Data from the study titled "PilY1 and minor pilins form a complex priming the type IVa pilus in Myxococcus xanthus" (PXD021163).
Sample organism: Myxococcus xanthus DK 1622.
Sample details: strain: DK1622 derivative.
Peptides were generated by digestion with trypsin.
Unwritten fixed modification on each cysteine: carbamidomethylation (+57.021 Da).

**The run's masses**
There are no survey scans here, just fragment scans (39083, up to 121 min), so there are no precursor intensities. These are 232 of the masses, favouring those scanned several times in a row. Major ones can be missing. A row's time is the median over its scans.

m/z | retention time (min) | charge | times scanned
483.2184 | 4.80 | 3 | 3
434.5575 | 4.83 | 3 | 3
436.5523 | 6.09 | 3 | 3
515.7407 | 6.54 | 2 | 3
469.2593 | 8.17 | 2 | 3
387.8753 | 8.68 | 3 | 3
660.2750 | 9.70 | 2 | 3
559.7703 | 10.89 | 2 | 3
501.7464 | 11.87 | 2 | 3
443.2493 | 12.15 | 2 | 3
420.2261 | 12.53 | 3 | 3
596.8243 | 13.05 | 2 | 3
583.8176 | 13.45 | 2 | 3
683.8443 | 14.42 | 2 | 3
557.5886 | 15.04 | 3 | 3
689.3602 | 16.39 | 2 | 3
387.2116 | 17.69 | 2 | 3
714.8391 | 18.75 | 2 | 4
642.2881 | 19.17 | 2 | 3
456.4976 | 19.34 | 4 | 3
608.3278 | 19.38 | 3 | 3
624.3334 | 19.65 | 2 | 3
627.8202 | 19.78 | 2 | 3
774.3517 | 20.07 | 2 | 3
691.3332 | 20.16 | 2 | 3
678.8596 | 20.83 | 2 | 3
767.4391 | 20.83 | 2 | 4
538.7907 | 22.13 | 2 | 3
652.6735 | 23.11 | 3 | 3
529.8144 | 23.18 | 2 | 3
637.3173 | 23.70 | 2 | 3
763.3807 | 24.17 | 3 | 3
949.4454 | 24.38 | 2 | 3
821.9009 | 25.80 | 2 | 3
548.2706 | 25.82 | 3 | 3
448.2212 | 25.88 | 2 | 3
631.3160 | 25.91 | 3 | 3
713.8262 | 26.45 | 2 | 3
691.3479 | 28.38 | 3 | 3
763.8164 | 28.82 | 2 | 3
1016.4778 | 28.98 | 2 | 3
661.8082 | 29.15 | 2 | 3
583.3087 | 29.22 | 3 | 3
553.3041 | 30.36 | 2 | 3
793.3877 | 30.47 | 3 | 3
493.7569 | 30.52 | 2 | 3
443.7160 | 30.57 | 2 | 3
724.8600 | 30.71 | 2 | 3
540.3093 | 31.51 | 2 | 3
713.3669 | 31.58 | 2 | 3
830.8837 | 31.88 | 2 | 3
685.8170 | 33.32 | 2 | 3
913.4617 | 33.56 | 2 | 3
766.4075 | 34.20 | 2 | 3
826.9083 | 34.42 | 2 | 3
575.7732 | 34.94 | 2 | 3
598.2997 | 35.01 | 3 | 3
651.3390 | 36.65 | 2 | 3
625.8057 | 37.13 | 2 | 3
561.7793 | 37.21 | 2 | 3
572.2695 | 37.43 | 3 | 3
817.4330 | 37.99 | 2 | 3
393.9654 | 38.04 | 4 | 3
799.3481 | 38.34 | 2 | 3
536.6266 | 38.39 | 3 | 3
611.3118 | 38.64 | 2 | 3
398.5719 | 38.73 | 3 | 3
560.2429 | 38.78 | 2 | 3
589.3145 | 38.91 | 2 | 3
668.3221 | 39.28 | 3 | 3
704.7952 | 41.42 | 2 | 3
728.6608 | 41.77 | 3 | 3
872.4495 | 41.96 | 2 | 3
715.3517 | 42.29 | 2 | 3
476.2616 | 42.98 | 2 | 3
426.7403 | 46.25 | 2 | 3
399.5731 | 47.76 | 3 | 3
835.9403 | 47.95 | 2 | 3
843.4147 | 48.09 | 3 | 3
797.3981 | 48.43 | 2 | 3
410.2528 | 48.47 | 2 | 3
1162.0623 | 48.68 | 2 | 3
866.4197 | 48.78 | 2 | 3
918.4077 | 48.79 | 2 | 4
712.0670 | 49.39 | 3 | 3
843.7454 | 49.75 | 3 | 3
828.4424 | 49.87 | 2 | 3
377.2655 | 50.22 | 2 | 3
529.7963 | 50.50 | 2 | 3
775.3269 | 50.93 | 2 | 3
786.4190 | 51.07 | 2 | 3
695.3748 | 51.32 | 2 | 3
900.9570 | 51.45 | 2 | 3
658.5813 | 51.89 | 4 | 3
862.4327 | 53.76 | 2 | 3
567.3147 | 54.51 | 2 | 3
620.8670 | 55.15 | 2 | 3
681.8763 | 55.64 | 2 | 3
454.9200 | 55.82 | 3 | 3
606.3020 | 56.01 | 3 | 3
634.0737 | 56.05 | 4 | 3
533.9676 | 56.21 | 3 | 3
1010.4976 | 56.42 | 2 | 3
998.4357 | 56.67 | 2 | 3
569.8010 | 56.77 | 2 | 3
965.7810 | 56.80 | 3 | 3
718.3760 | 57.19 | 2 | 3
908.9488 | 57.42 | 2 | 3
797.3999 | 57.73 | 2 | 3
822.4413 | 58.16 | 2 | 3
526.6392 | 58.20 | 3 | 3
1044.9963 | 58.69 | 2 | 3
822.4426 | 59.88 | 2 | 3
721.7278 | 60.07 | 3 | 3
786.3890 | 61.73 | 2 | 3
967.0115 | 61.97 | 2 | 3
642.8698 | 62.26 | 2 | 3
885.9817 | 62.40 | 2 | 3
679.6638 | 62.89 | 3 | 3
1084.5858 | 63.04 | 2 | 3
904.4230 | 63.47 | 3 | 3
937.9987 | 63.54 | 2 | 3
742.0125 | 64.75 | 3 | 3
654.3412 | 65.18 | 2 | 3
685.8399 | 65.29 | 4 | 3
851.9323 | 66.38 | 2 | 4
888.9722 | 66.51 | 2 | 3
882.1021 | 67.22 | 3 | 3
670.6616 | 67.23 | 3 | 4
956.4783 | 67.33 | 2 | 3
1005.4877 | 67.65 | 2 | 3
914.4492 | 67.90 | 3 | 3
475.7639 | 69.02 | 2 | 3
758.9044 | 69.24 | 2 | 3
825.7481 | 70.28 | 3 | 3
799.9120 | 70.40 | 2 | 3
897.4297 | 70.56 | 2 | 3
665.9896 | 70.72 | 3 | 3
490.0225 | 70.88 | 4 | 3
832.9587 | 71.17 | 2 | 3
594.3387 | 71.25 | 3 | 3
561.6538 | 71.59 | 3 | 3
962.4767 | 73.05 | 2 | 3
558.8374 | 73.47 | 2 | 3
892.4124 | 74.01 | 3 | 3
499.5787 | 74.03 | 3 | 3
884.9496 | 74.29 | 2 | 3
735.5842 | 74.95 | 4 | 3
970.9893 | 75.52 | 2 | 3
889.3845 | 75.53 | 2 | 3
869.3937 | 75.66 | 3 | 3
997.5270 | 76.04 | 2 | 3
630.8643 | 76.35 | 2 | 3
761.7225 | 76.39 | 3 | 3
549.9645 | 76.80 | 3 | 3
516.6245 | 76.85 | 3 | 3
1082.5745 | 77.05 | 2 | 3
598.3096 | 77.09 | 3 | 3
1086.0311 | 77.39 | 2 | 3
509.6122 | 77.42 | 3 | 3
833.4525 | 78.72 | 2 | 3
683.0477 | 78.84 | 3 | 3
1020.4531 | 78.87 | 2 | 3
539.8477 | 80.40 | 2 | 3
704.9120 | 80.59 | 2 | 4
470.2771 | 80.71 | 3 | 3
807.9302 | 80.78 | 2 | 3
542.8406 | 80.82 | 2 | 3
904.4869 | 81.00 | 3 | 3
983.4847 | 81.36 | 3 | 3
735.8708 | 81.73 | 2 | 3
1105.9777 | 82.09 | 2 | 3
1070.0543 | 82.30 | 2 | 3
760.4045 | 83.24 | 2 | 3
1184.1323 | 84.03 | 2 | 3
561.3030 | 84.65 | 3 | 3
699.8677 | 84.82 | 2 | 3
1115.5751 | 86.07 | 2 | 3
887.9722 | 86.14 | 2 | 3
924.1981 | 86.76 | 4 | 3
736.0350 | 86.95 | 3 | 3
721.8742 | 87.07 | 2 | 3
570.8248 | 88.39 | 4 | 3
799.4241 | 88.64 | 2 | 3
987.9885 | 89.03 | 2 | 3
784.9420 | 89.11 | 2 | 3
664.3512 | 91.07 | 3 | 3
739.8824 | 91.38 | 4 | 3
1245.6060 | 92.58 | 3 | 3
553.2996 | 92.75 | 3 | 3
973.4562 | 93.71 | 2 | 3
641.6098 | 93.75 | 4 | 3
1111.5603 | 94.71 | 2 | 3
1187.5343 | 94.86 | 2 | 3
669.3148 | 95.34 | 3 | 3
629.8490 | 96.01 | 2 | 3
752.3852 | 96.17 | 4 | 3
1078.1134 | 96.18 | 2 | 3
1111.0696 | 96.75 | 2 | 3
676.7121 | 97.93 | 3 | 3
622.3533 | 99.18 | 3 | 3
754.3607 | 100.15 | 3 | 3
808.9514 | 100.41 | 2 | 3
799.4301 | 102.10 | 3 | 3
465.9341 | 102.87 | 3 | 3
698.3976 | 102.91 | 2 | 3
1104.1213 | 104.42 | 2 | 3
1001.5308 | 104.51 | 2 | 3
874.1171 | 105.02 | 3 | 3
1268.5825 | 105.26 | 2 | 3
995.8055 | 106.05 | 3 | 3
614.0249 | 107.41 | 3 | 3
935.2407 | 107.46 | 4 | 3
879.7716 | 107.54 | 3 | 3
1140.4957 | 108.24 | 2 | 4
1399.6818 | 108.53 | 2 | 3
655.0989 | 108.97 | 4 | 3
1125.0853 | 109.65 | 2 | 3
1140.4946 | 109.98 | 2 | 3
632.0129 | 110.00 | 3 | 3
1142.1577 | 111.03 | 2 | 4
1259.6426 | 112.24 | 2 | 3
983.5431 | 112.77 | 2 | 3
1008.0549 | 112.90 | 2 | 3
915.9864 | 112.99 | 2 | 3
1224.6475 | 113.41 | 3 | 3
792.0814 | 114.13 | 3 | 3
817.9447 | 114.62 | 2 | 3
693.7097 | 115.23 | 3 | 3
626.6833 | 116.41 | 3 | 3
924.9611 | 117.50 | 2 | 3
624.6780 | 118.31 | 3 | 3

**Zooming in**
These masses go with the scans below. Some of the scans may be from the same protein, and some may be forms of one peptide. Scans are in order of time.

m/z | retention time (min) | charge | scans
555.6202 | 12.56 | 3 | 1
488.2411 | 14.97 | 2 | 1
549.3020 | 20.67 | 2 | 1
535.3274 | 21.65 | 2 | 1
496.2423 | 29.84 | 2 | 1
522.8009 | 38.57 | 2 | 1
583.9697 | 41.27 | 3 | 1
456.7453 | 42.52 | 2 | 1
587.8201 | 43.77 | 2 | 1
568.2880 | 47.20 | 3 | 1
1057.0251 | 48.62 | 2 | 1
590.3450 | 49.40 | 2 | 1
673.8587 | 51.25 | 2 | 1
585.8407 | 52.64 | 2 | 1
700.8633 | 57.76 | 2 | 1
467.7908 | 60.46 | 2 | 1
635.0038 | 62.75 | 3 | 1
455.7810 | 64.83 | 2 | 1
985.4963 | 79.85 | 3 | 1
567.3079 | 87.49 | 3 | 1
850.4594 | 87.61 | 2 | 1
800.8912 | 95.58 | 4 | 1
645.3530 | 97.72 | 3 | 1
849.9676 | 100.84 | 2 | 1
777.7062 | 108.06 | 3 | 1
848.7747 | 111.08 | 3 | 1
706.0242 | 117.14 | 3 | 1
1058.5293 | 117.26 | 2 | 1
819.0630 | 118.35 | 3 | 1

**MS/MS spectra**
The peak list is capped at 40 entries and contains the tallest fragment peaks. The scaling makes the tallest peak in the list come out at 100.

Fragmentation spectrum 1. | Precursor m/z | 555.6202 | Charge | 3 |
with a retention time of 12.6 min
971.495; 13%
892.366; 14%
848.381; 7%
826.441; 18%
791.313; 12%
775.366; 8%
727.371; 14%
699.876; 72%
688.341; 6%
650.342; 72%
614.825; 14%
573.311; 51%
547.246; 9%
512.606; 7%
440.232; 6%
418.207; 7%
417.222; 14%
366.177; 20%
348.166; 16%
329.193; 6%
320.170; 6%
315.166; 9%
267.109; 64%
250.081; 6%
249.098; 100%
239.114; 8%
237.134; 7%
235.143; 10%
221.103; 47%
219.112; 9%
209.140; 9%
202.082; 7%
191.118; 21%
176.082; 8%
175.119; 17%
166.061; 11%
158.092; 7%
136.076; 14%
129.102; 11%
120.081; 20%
Best candidate: EHVATRPVSN[Deamidated]GVGAGGR (very strong, 99%)
What each peak is:
249.098 → b2-H2O
650.342 → y14²⁺
699.876 → y15²⁺
267.109 → b2
573.311 → y7
366.177 → b3
175.119 → y1
348.166 → b3-H2O
614.825 → y13²⁺
417.222 → y5
971.495 → y11
219.112 → b4²⁺
209.140 → int HV-CO
239.114 → a2
775.366 → y9
237.134 → int HV
512.606 → y16³⁺
158.092 → y1-NH3
688.341 → y8
329.193 → int ATR

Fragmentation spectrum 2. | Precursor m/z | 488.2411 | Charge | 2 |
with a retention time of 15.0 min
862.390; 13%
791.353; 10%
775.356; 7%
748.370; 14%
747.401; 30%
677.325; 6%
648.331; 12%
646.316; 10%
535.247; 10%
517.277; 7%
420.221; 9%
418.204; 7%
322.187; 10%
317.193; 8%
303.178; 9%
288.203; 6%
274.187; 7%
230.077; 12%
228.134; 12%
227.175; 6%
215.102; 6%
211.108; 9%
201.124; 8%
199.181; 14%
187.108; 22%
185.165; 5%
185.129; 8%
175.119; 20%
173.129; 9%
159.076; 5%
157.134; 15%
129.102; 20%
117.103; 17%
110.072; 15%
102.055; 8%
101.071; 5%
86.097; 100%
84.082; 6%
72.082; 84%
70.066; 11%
Best candidate: LSEEVDAGR (very strong, 99%)
What each peak is:
86.097 → Imm-L/I
72.082 → Imm-V
187.108 → int VD-CO
175.119 → y1
862.390 → y8
646.316 → y6
173.129 → a2
303.178 → y3
201.124 → b2
102.055 → Imm-E
418.204 → y4
775.356 → y7
517.277 → y5
215.102 → int VD

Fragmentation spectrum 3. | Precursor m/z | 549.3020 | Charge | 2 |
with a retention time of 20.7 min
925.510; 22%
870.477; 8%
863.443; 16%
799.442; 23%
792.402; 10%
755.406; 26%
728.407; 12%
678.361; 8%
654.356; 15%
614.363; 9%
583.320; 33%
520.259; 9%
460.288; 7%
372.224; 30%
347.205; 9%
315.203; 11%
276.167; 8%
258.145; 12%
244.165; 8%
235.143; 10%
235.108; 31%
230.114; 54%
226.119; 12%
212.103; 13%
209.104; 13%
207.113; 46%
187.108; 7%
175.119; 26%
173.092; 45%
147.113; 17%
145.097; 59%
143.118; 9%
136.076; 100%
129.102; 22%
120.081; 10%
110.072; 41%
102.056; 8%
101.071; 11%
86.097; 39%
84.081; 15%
Best candidate: TAGLTAPNPQK (very strong, 99%)
What each peak is:
145.097 → a2
230.114 → b3
173.092 → b2
86.097 → Imm-L/I
583.320 → y5
372.224 → y3
755.406 → y7
129.102 → y1-H2O
925.510 → y9
147.113 → y1
654.356 → y6
84.081 → Imm-K-NH3
212.103 → b3-H2O
258.145 → y2-NH3
226.119 → int PQ
101.071 → Imm-Q

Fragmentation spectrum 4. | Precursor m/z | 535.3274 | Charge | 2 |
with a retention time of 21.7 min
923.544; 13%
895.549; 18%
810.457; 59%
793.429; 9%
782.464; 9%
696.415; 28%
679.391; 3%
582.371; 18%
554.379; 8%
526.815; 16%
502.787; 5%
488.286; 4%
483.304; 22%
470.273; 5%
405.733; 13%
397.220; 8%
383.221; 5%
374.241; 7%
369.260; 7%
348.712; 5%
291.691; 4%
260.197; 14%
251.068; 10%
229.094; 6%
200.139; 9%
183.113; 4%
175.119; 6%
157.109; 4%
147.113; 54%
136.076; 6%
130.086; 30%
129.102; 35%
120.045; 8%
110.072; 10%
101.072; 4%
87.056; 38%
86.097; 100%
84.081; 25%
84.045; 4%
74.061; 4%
Best candidate: RIVNVNNIK (very strong, 99%)
What each peak is:
86.097 → Imm-L/I
810.457 → b7
147.113 → y1
87.056 → Imm-N
129.102 → y1-H2O
130.086 → y1-NH3
696.415 → b6
84.081 → Imm-K-NH3
483.304 → b4
895.549 → a8
582.371 → b5
526.815 → precursor-NH3²⁺
260.197 → y2
405.733 → b7²⁺
923.544 → b8
782.464 → a7
793.429 → b7-NH3
397.220 → b7-NH3²⁺
554.379 → a5
374.241 → y3
369.260 → b3
229.094 → int NN
348.712 → b6²⁺
470.273 → y4-H2O
291.691 → b5²⁺
488.286 → y4
679.391 → b6-NH3

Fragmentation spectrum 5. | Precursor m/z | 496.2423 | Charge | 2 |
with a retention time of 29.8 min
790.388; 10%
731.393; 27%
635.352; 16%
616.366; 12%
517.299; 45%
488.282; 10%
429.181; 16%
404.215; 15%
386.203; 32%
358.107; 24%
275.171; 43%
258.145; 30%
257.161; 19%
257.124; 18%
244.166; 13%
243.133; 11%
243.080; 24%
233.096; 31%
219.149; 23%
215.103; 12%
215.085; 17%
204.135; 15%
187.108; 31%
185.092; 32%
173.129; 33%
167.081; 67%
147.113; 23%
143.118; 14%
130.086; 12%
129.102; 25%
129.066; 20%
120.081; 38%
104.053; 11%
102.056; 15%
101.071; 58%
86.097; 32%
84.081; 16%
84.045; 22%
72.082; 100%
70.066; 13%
Best candidate: EMDVLEQK (very strong, 99%)
What each peak is:
72.082 → Imm-V
101.071 → Imm-Q
517.299 → y4
275.171 → y2
386.203 → y3-H2O
86.097 → Imm-L/I
187.108 → int DV-CO
233.096 → a2
258.145 → y2-NH3
731.393 → y6
129.102 → y1-H2O
243.080 → b2-H2O
358.107 → b3-H2O
147.113 → y1
84.045 → Imm-E-H2O
257.161 → y2-H2O
84.081 → Imm-K-NH3
102.056 → a1
404.215 → y3
616.366 → y5
130.086 → y1-NH3
215.103 → int DV
104.053 → Imm-M
243.133 → int LE

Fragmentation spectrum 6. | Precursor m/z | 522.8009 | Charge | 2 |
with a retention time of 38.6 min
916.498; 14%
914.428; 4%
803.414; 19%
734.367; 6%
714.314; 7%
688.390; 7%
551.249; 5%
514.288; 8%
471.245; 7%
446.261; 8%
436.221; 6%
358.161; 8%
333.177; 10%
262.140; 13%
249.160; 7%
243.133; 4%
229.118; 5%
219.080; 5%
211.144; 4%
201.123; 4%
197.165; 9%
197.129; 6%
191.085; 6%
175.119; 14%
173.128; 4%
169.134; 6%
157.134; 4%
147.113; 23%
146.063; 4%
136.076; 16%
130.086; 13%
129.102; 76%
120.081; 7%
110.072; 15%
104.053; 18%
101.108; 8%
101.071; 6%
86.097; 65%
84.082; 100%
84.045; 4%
Best candidate: KLDLELADK (very strong, 99%)
What each peak is:
84.082 → Imm-K-NH3
129.102 → y1-H2O
86.097 → Imm-L/I
147.113 → y1
803.414 → y7
916.498 → y8
130.086 → y1-NH3
262.140 → y2
333.177 → y3
358.161 → int DLE
101.108 → a1
514.288 → precursor-NH3²⁺
446.261 → y4
688.390 → y6
471.245 → int LDLE
84.045 → Imm-E-H2O

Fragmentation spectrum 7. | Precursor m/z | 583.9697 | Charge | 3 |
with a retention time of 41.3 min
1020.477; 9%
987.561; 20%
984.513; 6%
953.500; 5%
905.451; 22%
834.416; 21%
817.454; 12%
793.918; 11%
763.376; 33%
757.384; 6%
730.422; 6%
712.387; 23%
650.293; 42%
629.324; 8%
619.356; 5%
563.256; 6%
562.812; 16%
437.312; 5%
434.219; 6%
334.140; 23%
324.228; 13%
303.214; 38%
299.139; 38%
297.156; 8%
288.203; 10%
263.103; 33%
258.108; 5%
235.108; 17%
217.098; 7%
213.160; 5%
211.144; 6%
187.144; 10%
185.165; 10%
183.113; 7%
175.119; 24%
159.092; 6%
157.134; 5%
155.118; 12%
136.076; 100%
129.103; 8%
Best candidate: YYGELHGLSGAALDKR (very strong, 99%)
What each peak is:
136.076 → Imm-Y
299.139 → a2
303.214 → y2
175.119 → y1
712.387 → y14²⁺
987.561 → y10
562.812 → y11²⁺
817.454 → y8
793.918 → y15²⁺
1020.477 → b9
730.422 → y7
619.356 → y12²⁺

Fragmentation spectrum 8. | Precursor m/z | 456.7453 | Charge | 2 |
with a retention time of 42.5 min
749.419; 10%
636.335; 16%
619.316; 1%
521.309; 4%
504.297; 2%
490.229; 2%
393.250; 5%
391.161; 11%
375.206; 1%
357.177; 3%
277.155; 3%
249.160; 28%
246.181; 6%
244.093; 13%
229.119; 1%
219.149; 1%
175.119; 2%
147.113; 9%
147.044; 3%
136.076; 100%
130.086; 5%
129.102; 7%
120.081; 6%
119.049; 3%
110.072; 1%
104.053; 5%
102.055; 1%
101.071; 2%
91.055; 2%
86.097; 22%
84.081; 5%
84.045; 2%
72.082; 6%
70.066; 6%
Best candidate: YLDQFVK (very strong, 99%)
What each peak is:
136.076 → Imm-Y
249.160 → a2
86.097 → Imm-L/I
636.335 → y5
244.093 → int DQ
391.161 → int DQF
749.419 → y6
147.113 → y1
129.102 → y1-H2O
72.082 → Imm-V
246.181 → y2
120.081 → Imm-F
130.086 → y1-NH3
393.250 → y3
84.081 → Imm-K-NH3
521.309 → y4
357.177 → int LDQ
277.155 → b2
101.071 → Imm-Q
84.045 → Imm-Q-NH3
490.229 → int DQFV
229.119 → int LD

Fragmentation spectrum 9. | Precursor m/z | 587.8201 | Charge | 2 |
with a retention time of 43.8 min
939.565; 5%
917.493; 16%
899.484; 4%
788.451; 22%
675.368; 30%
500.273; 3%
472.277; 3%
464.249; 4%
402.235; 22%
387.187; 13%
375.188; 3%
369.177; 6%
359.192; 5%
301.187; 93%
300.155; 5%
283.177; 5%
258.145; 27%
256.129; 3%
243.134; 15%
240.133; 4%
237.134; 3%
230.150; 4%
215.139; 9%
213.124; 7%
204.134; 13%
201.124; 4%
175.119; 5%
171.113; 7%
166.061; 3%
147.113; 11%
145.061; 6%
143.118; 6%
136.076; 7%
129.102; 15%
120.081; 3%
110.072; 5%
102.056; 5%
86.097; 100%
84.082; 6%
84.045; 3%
Best candidate: SGLELSSVTPGK (very strong, 99%)
What each peak is:
86.097 → Imm-L/I
301.187 → y3
675.368 → y7
258.145 → b3
402.235 → y4
788.451 → y8
917.493 → y9
129.102 → y1-H2O
243.134 → int LE
204.134 → y2
387.187 → b4
147.113 → y1
215.139 → int LE-CO
171.113 → int GL
143.118 → int GL-CO
369.177 → b4-H2O
145.061 → b2
84.082 → Imm-K-NH3
102.056 → Imm-E
300.155 → int GLE
283.177 → y3-H2O
359.192 → a4
230.150 → a3
201.124 → int LS
240.133 → b3-H2O
899.484 → y9-H2O
84.045 → Imm-E-H2O
500.273 → b5
472.277 → a5
375.188 → int SSVT
256.129 → int TPG

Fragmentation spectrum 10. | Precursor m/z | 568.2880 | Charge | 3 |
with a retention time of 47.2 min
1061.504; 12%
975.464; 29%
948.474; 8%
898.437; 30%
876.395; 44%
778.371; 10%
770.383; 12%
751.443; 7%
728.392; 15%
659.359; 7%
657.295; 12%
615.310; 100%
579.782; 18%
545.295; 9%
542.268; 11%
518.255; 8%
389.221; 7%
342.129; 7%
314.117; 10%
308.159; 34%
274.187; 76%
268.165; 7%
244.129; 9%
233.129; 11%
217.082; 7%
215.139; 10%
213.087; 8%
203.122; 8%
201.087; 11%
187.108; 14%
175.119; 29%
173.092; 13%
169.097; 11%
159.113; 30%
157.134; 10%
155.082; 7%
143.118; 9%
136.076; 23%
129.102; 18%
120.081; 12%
Best candidate: KSDTLSEDVLPEDVR (very strong, 99%)
What each peak is:
615.310 → y5
274.187 → y2
876.395 → b8
308.159 → y5²⁺
175.119 → y1
975.464 → b9
579.782 → y10²⁺
728.392 → y6
215.139 → int TL
545.295 → b5
518.255 → y4
342.129 → int PED
217.082 → int DT
Further peaks fit a co-eluting peptide: EAMVDPYGALDTHER [z=3] - b2 201.087, y4 542.268, y5 657.295, y6 770.383, y8 898.437, y9 1061.504

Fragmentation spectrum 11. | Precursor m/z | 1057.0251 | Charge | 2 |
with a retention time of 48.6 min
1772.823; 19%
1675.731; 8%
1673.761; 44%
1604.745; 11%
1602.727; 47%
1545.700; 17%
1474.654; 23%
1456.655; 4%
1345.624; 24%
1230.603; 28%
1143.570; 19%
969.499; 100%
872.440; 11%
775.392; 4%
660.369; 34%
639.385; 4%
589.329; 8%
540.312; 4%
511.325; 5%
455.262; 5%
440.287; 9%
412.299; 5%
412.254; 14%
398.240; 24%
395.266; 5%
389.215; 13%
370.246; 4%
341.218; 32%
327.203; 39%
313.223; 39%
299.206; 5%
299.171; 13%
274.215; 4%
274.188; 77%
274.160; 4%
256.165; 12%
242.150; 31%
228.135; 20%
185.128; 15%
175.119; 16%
Best candidate: IAGVVAGAEDSSSPPDATVDVR (very strong, 99%)
What each peak is:
969.499 → y9
274.188 → y2
1602.727 → y16
1673.761 → y17
313.223 → a4
327.203 → int AGVV
660.369 → y6
341.218 → b4
242.150 → b3
1230.603 → y12
1345.624 → y13
1474.654 → y14
228.135 → int AGV
1143.570 → y11
1772.823 → y18
1545.700 → y15
175.119 → y1
185.128 → b2
389.215 → y3
299.171 → int VAGA
256.165 → int GVV
872.440 → y8
440.287 → b5
589.329 → y5
511.325 → b6
775.392 → y7
639.385 → b8
1456.655 → y14-H2O

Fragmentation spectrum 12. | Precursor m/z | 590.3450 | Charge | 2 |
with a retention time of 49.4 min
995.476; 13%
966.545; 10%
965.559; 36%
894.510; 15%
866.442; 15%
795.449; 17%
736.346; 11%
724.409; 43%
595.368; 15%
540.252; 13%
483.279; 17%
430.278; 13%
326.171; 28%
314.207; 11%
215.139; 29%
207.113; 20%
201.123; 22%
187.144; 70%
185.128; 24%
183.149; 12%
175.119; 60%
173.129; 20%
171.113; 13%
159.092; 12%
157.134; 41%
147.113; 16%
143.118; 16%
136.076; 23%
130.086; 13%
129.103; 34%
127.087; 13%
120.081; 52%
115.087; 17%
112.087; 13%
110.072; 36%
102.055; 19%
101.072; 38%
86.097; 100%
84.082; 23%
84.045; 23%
Best candidate: TLAGLEHVALR (very strong, 99%)
What each peak is:
86.097 → Imm-L/I
187.144 → a2
175.119 → y1
724.409 → y6
157.134 → int LA-CO
110.072 → Imm-H
965.559 → y9
215.139 → b2
185.128 → int LA
84.045 → Imm-E-H2O
102.055 → Imm-E
483.279 → y9²⁺
143.118 → int GL-CO
894.510 → y8
595.368 → y5
171.113 → int GL
112.087 → Imm-R-NH3

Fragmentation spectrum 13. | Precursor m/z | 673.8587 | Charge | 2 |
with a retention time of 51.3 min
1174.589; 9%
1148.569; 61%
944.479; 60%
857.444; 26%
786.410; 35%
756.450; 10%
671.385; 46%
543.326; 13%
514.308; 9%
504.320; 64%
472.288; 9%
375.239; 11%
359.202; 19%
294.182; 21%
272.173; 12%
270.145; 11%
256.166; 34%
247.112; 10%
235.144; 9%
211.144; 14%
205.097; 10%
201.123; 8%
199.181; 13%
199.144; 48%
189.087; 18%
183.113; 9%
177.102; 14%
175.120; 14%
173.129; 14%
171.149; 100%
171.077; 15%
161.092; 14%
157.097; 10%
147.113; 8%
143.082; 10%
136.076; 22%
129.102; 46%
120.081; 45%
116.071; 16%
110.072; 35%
Best candidate: VVGFSADGAALSPR (very strong, 99%)
What each peak is:
171.149 → a2
1148.569 → y12
944.479 → y10
199.144 → b2
671.385 → y7
129.102 → int VG-CO
120.081 → Imm-F
786.410 → y8
256.166 → b3
857.444 → y9
359.202 → y3
173.129 → int LS-CO
175.120 → y1
177.102 → int GF-CO
543.326 → y5
272.173 → y2
205.097 → int GF
157.097 → int VG
143.082 → int AA
472.288 → y4
183.113 → int LS-H2O
201.123 → int LS

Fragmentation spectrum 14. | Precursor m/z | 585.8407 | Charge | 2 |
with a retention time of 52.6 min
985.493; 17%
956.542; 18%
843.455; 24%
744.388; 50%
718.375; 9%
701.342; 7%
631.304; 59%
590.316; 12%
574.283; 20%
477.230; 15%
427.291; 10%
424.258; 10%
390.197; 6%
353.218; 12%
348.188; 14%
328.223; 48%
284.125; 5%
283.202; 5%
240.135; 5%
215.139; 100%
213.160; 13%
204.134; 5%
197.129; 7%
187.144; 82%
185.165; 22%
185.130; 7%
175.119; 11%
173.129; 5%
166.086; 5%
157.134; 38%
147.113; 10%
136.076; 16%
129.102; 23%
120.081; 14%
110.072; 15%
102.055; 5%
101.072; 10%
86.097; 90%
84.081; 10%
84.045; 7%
Best candidate: TLLVIGPEGSGK (very strong, 99%)
What each peak is:
215.139 → b2
86.097 → Imm-L/I
187.144 → a2
631.304 → y7
744.388 → y8
328.223 → b3
843.455 → y9
129.102 → y1-H2O
185.165 → int LV-CO
574.283 → y6
956.542 → y10
477.230 → y5
348.188 → y4
213.160 → int LV
427.291 → b4
84.081 → Imm-K-NH3
147.113 → y1
84.045 → Imm-E-H2O
197.129 → b2-H2O
102.055 → Imm-E
284.125 → int GPE
204.134 → y2

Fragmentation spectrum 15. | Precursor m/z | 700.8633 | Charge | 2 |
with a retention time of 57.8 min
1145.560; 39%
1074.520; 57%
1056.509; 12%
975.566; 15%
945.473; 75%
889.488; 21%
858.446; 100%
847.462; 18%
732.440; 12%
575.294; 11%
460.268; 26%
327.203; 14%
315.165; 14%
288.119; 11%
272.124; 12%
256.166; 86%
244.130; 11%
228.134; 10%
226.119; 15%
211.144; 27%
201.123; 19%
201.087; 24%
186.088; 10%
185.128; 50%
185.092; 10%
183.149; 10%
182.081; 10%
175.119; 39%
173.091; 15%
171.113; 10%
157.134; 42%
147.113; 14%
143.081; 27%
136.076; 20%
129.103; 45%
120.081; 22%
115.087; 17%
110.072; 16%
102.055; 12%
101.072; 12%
Best candidate: AALAESPSVDVWR (very strong, 99%)
What each peak is:
858.446 → y7
256.166 → b3
945.473 → y8
1074.520 → y9
185.128 → int AL
157.134 → int AL-CO
1145.560 → y10
175.119 → y1
143.081 → b2
460.268 → y3
201.087 → int AE
115.087 → a2
173.091 → int AE-CO
327.203 → b4
272.124 → int SPS
102.055 → Imm-E
1056.509 → y9-H2O
288.119 → int AES
575.294 → y4
185.092 → int SP

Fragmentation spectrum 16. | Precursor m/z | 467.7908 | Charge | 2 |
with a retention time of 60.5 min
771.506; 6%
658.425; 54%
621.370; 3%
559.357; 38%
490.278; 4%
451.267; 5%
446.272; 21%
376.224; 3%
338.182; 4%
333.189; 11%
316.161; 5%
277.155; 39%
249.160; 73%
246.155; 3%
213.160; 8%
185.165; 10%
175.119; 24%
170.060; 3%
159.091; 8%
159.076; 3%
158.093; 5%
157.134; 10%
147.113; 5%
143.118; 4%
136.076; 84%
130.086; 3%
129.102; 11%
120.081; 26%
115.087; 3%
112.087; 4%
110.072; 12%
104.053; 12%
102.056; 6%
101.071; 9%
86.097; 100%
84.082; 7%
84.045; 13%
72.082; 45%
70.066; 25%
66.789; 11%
Best candidate: YLVLLSAR (very strong, 99%)
What each peak is:
86.097 → Imm-L/I
136.076 → Imm-Y
249.160 → a2
658.425 → y6
72.082 → Imm-V
277.155 → b2
559.357 → y5
175.119 → y1
446.272 → y4
333.189 → y3
185.165 → int LV-CO
213.160 → int LV
771.506 → y7
158.093 → y1-NH3
316.161 → y3-NH3
112.087 → Imm-R-NH3
376.224 → b3
159.076 → int SA
246.155 → y2

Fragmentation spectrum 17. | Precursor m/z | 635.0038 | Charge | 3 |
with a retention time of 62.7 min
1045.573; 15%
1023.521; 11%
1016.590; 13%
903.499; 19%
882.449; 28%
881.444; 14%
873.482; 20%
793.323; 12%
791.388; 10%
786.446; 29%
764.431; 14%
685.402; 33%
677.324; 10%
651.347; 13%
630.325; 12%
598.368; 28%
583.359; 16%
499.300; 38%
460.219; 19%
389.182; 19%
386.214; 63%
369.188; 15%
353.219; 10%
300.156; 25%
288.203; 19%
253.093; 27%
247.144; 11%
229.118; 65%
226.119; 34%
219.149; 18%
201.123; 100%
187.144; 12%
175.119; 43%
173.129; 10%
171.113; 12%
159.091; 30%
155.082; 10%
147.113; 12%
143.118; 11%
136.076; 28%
Best candidate: DIAPQYAVATSTSVIPNR (very strong, 99%)
What each peak is:
201.123 → a2
229.118 → b2
386.214 → y3
175.119 → y1
499.300 → y4
226.119 → int PQ
685.402 → y6
786.446 → y7
598.368 → y5
136.076 → Imm-Y
300.156 → b3
873.482 → y8
389.182 → int PQY
460.219 → int APQY
369.188 → y3-NH3
1045.573 → y10
171.113 → int AV
630.325 → int PQYAVA
143.118 → int AV-CO

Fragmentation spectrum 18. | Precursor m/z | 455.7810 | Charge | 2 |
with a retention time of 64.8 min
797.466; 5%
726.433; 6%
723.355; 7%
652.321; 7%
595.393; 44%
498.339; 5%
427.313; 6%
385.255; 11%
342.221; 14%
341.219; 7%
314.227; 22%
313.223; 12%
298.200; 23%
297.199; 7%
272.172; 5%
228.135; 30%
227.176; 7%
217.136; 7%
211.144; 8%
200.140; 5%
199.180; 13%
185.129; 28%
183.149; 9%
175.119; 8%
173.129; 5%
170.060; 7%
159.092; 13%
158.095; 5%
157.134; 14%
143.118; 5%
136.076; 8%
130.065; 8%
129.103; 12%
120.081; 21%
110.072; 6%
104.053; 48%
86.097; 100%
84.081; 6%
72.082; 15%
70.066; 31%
Best candidate: LAMPILPR (very strong, 99%)
What each peak is:
86.097 → Imm-L/I
104.053 → Imm-M
595.393 → y5
70.066 → Imm-P
185.129 → b2
298.200 → y5²⁺
157.134 → a2
199.180 → int IL-CO
385.255 → y3
183.149 → int PI-CO
175.119 → y1
211.144 → int PI
227.176 → int IL
726.433 → y6
498.339 → y4
272.172 → y2
797.466 → y7
158.095 → y1-NH3

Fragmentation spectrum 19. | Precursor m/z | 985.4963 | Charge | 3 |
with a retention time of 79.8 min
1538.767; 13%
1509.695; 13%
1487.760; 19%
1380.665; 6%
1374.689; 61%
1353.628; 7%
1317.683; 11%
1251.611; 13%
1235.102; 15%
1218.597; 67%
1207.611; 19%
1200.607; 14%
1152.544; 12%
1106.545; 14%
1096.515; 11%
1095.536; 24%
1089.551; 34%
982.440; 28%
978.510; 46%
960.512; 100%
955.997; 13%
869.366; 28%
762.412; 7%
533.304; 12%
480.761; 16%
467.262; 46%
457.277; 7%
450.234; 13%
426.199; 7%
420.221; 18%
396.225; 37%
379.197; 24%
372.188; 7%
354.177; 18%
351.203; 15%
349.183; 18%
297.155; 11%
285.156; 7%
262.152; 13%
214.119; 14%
Best candidate: GGVASIPGDGVGEQELLGVEEPTTQLASSR isolated at M+1 (very strong, 99%)
What each peak is:
960.512 → y9
1218.597 → y11
1374.689 → y13
467.262 → b6-H2O
1089.551 → y10
1487.760 → y14
349.183 → y3
354.177 → b5-H2O
420.221 → y4
480.761 → y9²⁺
1235.102 → y24²⁺
214.119 → b3
262.152 → y2
533.304 → y5
372.188 → b5
762.412 → y7
426.199 → int PGDGV
285.156 → b4
1353.628 → b15

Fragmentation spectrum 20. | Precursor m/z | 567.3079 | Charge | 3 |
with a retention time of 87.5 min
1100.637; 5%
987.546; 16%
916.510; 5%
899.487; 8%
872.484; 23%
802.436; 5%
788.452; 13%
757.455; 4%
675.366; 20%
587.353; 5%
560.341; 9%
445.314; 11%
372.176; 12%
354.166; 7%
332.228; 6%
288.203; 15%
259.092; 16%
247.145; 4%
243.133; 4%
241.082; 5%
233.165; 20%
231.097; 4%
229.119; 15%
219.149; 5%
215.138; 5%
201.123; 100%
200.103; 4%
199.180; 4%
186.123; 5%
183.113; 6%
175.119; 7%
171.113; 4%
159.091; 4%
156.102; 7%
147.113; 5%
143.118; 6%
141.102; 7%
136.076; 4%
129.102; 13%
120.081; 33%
Best candidate: DIEELLAQIN[Deamidated]DIGKK (very strong, 99%)
What each peak is:
201.123 → a2
675.366 → y6
987.546 → y9
259.092 → int EE
229.119 → b2
788.452 → y7
129.102 → y1-H2O
372.176 → int IEE
445.314 → y4
560.341 → y5
899.487 → y8-NH3
354.166 → int IEE-H2O
143.118 → int IG-CO
332.228 → y3
186.123 → int GK
215.138 → int IE-CO
1100.637 → y10
916.510 → y8
147.113 → y1
241.082 → int EE-H2O
200.103 → int AQ
243.133 → int IE
171.113 → int IG
231.097 → int EE-CO

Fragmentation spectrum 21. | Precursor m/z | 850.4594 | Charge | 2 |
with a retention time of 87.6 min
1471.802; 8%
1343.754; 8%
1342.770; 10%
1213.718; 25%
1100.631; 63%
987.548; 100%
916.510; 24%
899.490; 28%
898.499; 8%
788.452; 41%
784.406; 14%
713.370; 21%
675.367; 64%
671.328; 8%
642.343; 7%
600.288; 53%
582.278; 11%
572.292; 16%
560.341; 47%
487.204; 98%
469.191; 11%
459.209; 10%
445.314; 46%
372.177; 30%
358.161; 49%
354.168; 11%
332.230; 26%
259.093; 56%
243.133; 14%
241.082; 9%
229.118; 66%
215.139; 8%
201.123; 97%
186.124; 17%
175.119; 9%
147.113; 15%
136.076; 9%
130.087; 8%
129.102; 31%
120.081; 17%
Same neutral mass as scan 20, in a different charge state and at about the same time. Shared peaks include that scan's y3, y4, y5, y6, y7, y8, y9 and y10.
Best candidate: DIEELLAQIN[Deamidated]DIGKK (very strong, 99%)
What each peak is:
987.548 → y9
487.204 → b4
201.123 → a2
229.118 → b2
675.367 → y6
1100.631 → y10
259.093 → int EE
600.288 → b5
358.161 → b3
560.341 → y5
445.314 → y4
788.452 → y7
129.102 → y1-H2O
372.177 → int IEE
899.490 → y8-NH3
332.230 → y3
1213.718 → y11
916.510 → y8
713.370 → b6
186.124 → int GK
572.292 → a5
147.113 → y1
784.406 → b7
243.133 → int IE
469.191 → b4-H2O
582.278 → b5-H2O
354.168 → int IEE-H2O
459.209 → a4
1342.770 → y12
241.082 → int EE-H2O
898.499 → y8-H2O
130.087 → y1-NH3
1471.802 → y13
215.139 → int IE-CO

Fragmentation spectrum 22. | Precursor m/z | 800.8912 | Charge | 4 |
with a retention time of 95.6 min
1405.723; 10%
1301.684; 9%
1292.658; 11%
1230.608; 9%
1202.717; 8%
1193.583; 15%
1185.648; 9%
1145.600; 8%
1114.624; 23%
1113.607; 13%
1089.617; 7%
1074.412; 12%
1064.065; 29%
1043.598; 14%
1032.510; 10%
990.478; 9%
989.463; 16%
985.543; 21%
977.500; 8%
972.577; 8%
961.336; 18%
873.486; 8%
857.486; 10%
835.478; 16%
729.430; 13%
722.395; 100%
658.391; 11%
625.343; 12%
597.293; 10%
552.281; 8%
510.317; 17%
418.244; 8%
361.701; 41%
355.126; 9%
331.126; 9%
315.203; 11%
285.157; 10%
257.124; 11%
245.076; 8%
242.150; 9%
Best candidate: SGADADDEEALPASGVVHSLESEVLPDVVHR (weak, 60%)
What each peak is:
722.395 → y6
361.701 → y6²⁺
1064.065 → y20²⁺
961.336 → b10
510.317 → y4
835.478 → y7
1074.412 → b11
625.343 → y5
331.126 → b4
245.076 → int DE
418.244 → y7²⁺
Further peaks fit a co-eluting peptide: AAEGAGLYGQALQIAVDEAGQAQGAQAQAAAVAK [z=4] - y7 658.391, y8 729.430, y9 857.486, y11 985.543, y12 1113.607, b13 1230.608

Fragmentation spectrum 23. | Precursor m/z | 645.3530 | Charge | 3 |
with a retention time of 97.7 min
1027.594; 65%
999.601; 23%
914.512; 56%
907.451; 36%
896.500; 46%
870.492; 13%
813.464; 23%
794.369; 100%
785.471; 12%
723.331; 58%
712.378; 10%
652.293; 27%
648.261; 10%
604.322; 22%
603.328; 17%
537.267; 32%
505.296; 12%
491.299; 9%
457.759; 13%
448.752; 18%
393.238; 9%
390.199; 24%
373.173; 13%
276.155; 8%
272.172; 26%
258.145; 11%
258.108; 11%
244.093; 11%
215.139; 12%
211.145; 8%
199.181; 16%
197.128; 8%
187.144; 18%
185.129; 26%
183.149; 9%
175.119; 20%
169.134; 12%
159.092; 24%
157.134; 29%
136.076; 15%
Best candidate: ALDRFPLTLIAADFNEK (very strong, 99%)
What each peak is:
794.369 → y7
1027.594 → b9
723.331 → y6
914.512 → b8
896.500 → b8-H2O
907.451 → y8
537.267 → y4
157.134 → a2
652.293 → y5
185.129 → b2
390.199 → y3
813.464 → b7
999.601 → a9
187.144 → int LT-CO
448.752 → b8-H2O²⁺
603.328 → b5
373.173 → y3-NH3
457.759 → b8²⁺
785.471 → a7
505.296 → b9-H2O²⁺
215.139 → int LT
258.108 → int AAD
258.145 → y2-H2O
244.093 → int NE
183.149 → int PL-CO
276.155 → y2
197.128 → int LT-H2O
211.145 → int PL

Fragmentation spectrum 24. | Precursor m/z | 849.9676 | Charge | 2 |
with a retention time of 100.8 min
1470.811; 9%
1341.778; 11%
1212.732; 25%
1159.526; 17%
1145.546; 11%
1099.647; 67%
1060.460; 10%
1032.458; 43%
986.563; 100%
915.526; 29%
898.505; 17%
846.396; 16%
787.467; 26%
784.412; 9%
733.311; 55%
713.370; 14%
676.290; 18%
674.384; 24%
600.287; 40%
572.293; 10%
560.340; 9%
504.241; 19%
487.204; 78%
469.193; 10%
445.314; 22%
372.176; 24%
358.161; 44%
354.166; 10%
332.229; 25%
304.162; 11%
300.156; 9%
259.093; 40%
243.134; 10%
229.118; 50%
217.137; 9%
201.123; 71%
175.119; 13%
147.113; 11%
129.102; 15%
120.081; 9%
Against scan 20, the neutral mass is about 0.98 Da lighter. Recurring here: scan 20's b2, y1, y3, y4 and y5. Shifted by that mass: that scan's y6 to 674.384, y7 to 787.467, y8 to 915.526, y9 to 986.563, y10 to 1099.647.
Best candidate: DIEELLAQINDIGKK (very strong, 99%)
What each peak is:
986.563 → y9
487.204 → b4
201.123 → a2
1099.647 → y10
229.118 → b2
358.161 → b3
259.093 → int EE
600.287 → b5
915.526 → y8
787.467 → y7
1212.732 → y11
332.229 → y3
674.384 → y6
372.176 → int IEE
445.314 → y4
898.505 → y8-NH3
129.102 → y1-H2O
713.370 → b6
147.113 → y1
1341.778 → y12
572.293 → a5
243.134 → int IE
469.193 → b4-H2O
354.166 → int IEE-H2O
784.412 → b7
1470.811 → y13
560.340 → y5
Further peaks fit a co-eluting peptide: LFNADPDTDAVIMIGEIGGDAEER [z=3] - y1 175.119, y2 304.162, y4 504.241, y6 676.290, y7 733.311, y8 846.396, y10 1032.458, b10 1060.460, y11 1145.546, b11 1159.526

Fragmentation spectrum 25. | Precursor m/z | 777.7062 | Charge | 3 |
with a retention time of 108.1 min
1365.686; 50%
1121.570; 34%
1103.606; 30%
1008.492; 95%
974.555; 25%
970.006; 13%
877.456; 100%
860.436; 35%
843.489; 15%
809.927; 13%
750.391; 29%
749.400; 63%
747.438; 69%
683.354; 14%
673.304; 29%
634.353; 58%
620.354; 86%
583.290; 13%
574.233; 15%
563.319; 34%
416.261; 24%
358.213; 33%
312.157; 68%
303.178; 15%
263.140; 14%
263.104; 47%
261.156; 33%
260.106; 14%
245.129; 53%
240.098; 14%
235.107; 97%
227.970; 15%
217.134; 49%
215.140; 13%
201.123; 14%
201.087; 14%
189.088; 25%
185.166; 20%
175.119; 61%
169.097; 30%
Best candidate: DTIEDVYEPFLMQEGFLQR isolated at M+1 (very strong, 99%)
What each peak is:
877.456 → y7
1008.492 → y8
620.354 → y5
312.157 → b3-H2O
749.400 → y6
175.119 → y1
245.129 → int PF
1365.686 → y11
217.134 → int PF-CO
860.436 → y7-NH3
1121.570 → y9
358.213 → int PFL
673.304 → b6
189.088 → a2
416.261 → y3
574.233 → b5
303.178 → y2
260.106 → int MQ
683.354 → y11²⁺
263.140 → int VY
215.140 → int TI

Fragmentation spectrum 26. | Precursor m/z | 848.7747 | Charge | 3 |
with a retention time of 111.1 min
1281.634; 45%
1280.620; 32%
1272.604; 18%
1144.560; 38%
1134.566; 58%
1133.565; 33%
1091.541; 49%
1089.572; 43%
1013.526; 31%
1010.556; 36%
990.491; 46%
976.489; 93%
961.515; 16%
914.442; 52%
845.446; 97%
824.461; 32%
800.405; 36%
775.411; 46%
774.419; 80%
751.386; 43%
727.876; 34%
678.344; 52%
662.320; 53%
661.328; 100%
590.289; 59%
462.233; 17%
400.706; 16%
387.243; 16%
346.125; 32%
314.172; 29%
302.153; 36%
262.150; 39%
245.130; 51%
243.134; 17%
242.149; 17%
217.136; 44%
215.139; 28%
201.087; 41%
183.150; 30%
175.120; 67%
Best candidate: LASREPAVSVSEEVLMALAQEASR isolated at M+1 (very strong, 99%)
What each peak is:
661.328 → y6
845.446 → y8
976.489 → y9
774.419 → y7
175.120 → y1
590.289 → y5
678.344 → b13²⁺
245.130 → int LM
775.411 → b15-H2O²⁺
217.136 → int LM-CO
1089.572 → y10
201.087 → int EA
262.150 → y2
1010.556 → b10
727.876 → b14²⁺
824.461 → b8
346.125 → int SEE
462.233 → y4

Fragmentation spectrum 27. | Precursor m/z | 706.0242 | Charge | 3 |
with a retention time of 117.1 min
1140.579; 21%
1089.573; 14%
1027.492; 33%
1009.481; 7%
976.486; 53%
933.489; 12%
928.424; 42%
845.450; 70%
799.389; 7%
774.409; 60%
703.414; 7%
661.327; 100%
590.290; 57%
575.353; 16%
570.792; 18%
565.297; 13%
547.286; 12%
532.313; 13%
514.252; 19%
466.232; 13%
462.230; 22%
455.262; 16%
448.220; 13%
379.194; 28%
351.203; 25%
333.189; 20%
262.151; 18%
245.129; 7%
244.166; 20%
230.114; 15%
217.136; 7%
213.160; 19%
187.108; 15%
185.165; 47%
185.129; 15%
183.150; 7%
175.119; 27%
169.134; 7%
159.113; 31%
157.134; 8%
Best candidate: EPAVSVSEEVLMALAQEASR (very strong, 99%)
What each peak is:
661.327 → y6
845.450 → y8
774.409 → y7
590.290 → y5
976.486 → y9
185.165 → int VL-CO
928.424 → b9
1027.492 → b10
159.113 → int VS-CO
379.194 → b4-H2O
175.119 → y1
462.230 → y4
1140.579 → b11
333.189 → y3
213.160 → int VL
262.151 → y2
185.129 → int AL
187.108 → int VS
1089.573 → y10
466.232 → b5-H2O
565.297 → b6-H2O
157.134 → int AL-CO
799.389 → b8
1009.481 → b10-H2O

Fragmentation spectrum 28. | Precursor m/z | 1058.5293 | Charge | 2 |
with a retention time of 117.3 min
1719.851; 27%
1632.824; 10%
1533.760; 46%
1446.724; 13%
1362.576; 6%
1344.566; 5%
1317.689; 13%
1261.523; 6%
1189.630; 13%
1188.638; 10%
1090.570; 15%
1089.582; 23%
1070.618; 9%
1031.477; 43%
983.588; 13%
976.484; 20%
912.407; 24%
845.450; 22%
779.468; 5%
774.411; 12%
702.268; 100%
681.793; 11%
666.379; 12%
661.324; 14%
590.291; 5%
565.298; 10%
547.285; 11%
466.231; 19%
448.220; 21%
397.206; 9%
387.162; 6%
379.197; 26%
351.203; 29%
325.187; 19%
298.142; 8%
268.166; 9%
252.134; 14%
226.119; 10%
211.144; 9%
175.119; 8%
The same neutral mass as scan 27, in a different charge state and at about the same time. Shared peaks include that scan's y1, y5, y6, y7, y8, y9 and y10.
Best candidate: EPAVSVSEEVLMALAQEASR (very strong, 99%)
What each peak is:
1533.760 → y14
1719.851 → y16
379.197 → b4-H2O
1089.582 → y10
845.450 → y8
976.484 → y9
466.231 → b5-H2O
661.324 → y6
1446.724 → y13
1317.689 → y12
774.411 → y7
1188.638 → y11
565.298 → b6-H2O
1632.824 → y15
397.206 → b4
268.166 → int PAV
175.119 → y1
298.142 → b3
590.291 → y5

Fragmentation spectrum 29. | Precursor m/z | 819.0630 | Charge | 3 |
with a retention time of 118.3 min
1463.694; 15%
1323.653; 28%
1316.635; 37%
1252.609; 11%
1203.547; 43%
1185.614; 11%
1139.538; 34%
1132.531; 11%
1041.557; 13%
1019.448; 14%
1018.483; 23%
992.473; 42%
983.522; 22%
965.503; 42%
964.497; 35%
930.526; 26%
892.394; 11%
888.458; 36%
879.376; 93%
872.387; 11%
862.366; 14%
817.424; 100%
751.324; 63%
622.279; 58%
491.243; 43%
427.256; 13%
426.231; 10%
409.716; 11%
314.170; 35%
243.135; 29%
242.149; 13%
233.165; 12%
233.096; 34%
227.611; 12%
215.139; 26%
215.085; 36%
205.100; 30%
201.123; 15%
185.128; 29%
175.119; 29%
Best candidate: MTVSGNYHEIALFLQEMANMR (strong, 90%)
What each peak is:
879.376 → y7
751.324 → y6
622.279 → y5
1203.547 → b11
491.243 → y4
992.473 → y8
1316.635 → b12
215.085 → b2-H2O
314.170 → int EIA
233.096 → b2
1139.538 → y9
205.100 → a2
185.128 → int IA
175.119 → y1
243.135 → int EI
1323.653 → y11
215.139 → int EI-CO
1018.483 → b18²⁺
201.123 → int TV
1463.694 → b13
862.366 → y7-NH3
427.256 → int EIAL
242.149 → int LQ
872.387 → b8-H2O
1252.609 → y10
1132.531 → b10

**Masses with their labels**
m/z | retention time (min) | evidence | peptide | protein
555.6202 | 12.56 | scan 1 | EHVATRPVSN[Deamidated]GVGAGGR | Polyketide synthase (Q1D5F5)
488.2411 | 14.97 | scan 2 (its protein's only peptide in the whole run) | LSEEVDAGR | ABC transporter, ATP-binding protein (Q1CZN5) (rests on one peptide)
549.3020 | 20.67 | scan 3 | TAGLTAPNPQK | Polyketide synthase (Q1D5F5)
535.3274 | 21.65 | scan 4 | RIVNVNNIK | pilO
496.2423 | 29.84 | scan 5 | EMDVLEQK | pilO
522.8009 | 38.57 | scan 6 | KLDLELADK | pilO
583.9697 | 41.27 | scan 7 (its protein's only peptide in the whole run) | YYGELHGLSGAALDKR | natA (rests on one peptide)
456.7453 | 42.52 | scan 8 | YLDQFVK | pilO
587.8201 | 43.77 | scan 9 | SGLELSSVTPGK | pilO
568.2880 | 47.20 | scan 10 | KSDTLSEDVLPEDVR | ruvB
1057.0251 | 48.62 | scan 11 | IAGVVAGAEDSSSPPDATVDVR | Tetratricopeptide repeat/ClpX C4-type zinc finger protein (Q1D4N2)
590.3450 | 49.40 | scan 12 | TLAGLEHVALR | Polyketide synthase (Q1D5F5)
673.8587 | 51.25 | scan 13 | VVGFSADGAALSPR | Polyketide synthase (Q1D5F5)
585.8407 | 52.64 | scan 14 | TLLVIGPEGSGK | Tetratricopeptide repeat/ClpX C4-type zinc finger protein (Q1D4N2)
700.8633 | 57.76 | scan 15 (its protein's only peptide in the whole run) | AALAESPSVDVWR | Phosphomevalonate kinase (Q1D2F1) (rests on one peptide)
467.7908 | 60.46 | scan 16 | YLVLLSAR | Polyketide synthase (Q1D5F5)
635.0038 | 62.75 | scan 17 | DIAPQYAVATSTSVIPNR | Polyketide synthase (Q1D5F5)
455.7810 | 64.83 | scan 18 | LAMPILPR | Polyketide synthase (Q1D5F5)
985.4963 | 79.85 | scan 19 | GGVASIPGDGVGEQELLGVEEPTTQLASSR isolated at M+1 | Tetratricopeptide repeat/ClpX C4-type zinc finger protein (Q1D4N2)
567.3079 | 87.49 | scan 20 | DIEELLAQIN[Deamidated]DIGKK | pilO
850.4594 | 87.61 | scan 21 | DIEELLAQIN[Deamidated]DIGKK | pilO
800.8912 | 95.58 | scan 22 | SGADADDEEALPASGVVHSLESEVLPDVVHR (uncertain) | Tetratricopeptide repeat/ClpX C4-type zinc finger protein (Q1D4N2), if the peptide is right
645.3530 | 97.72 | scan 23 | ALDRFPLTLIAADFNEK | Polyketide synthase (Q1D5F5)
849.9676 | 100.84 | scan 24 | DIEELLAQINDIGKK | pilO
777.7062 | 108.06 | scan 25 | DTIEDVYEPFLMQEGFLQR isolated at M+1 | ruvB
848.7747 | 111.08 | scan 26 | LASREPAVSVSEEVLMALAQEASR isolated at M+1 | Tetratricopeptide repeat/ClpX C4-type zinc finger protein (Q1D4N2)
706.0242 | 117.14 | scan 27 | EPAVSVSEEVLMALAQEASR | Tetratricopeptide repeat/ClpX C4-type zinc finger protein (Q1D4N2)
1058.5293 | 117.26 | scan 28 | EPAVSVSEEVLMALAQEASR | Tetratricopeptide repeat/ClpX C4-type zinc finger protein (Q1D4N2)
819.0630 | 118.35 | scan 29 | MTVSGNYHEIALFLQEMANMR | pilO

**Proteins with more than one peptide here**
- Scans 1, 3, 12, 13, 16, 17, 18 and 23: 8 peptides of Polyketide synthase (MXAN_3938, Q1D5F5). These scans cover residues 312-328, 336-346, 968-985, 1103-1113, 1263-1287, 1621-1634 and 2057-2064 of its 2088 residues.
- Scans 4, 5, 6, 8, 9, 20, 21, 24 and 29: 7 peptides of PilO (pilO, Q306N4). These scans cover residues 4-10, 52-60, 73-80, 93-119 and 135-164 of its 205 residues.
- Scans 10 and 25: 2 peptides of Holliday junction branch migration complex subunit RuvB (ruvB, Q1D2J8). These scans cover residues 6-20 and 297-315 of its 343 residues.
- Scans 11, 14, 19, 26, 27 and 28: 5 peptides of Tetratricopeptide repeat/ClpX C4-type zinc finger protein (MXAN_4216, Q1D4N2). These scans cover residues 191-242, 364-375 and 502-525 of its 565 residues. Scan 22 may belong here too.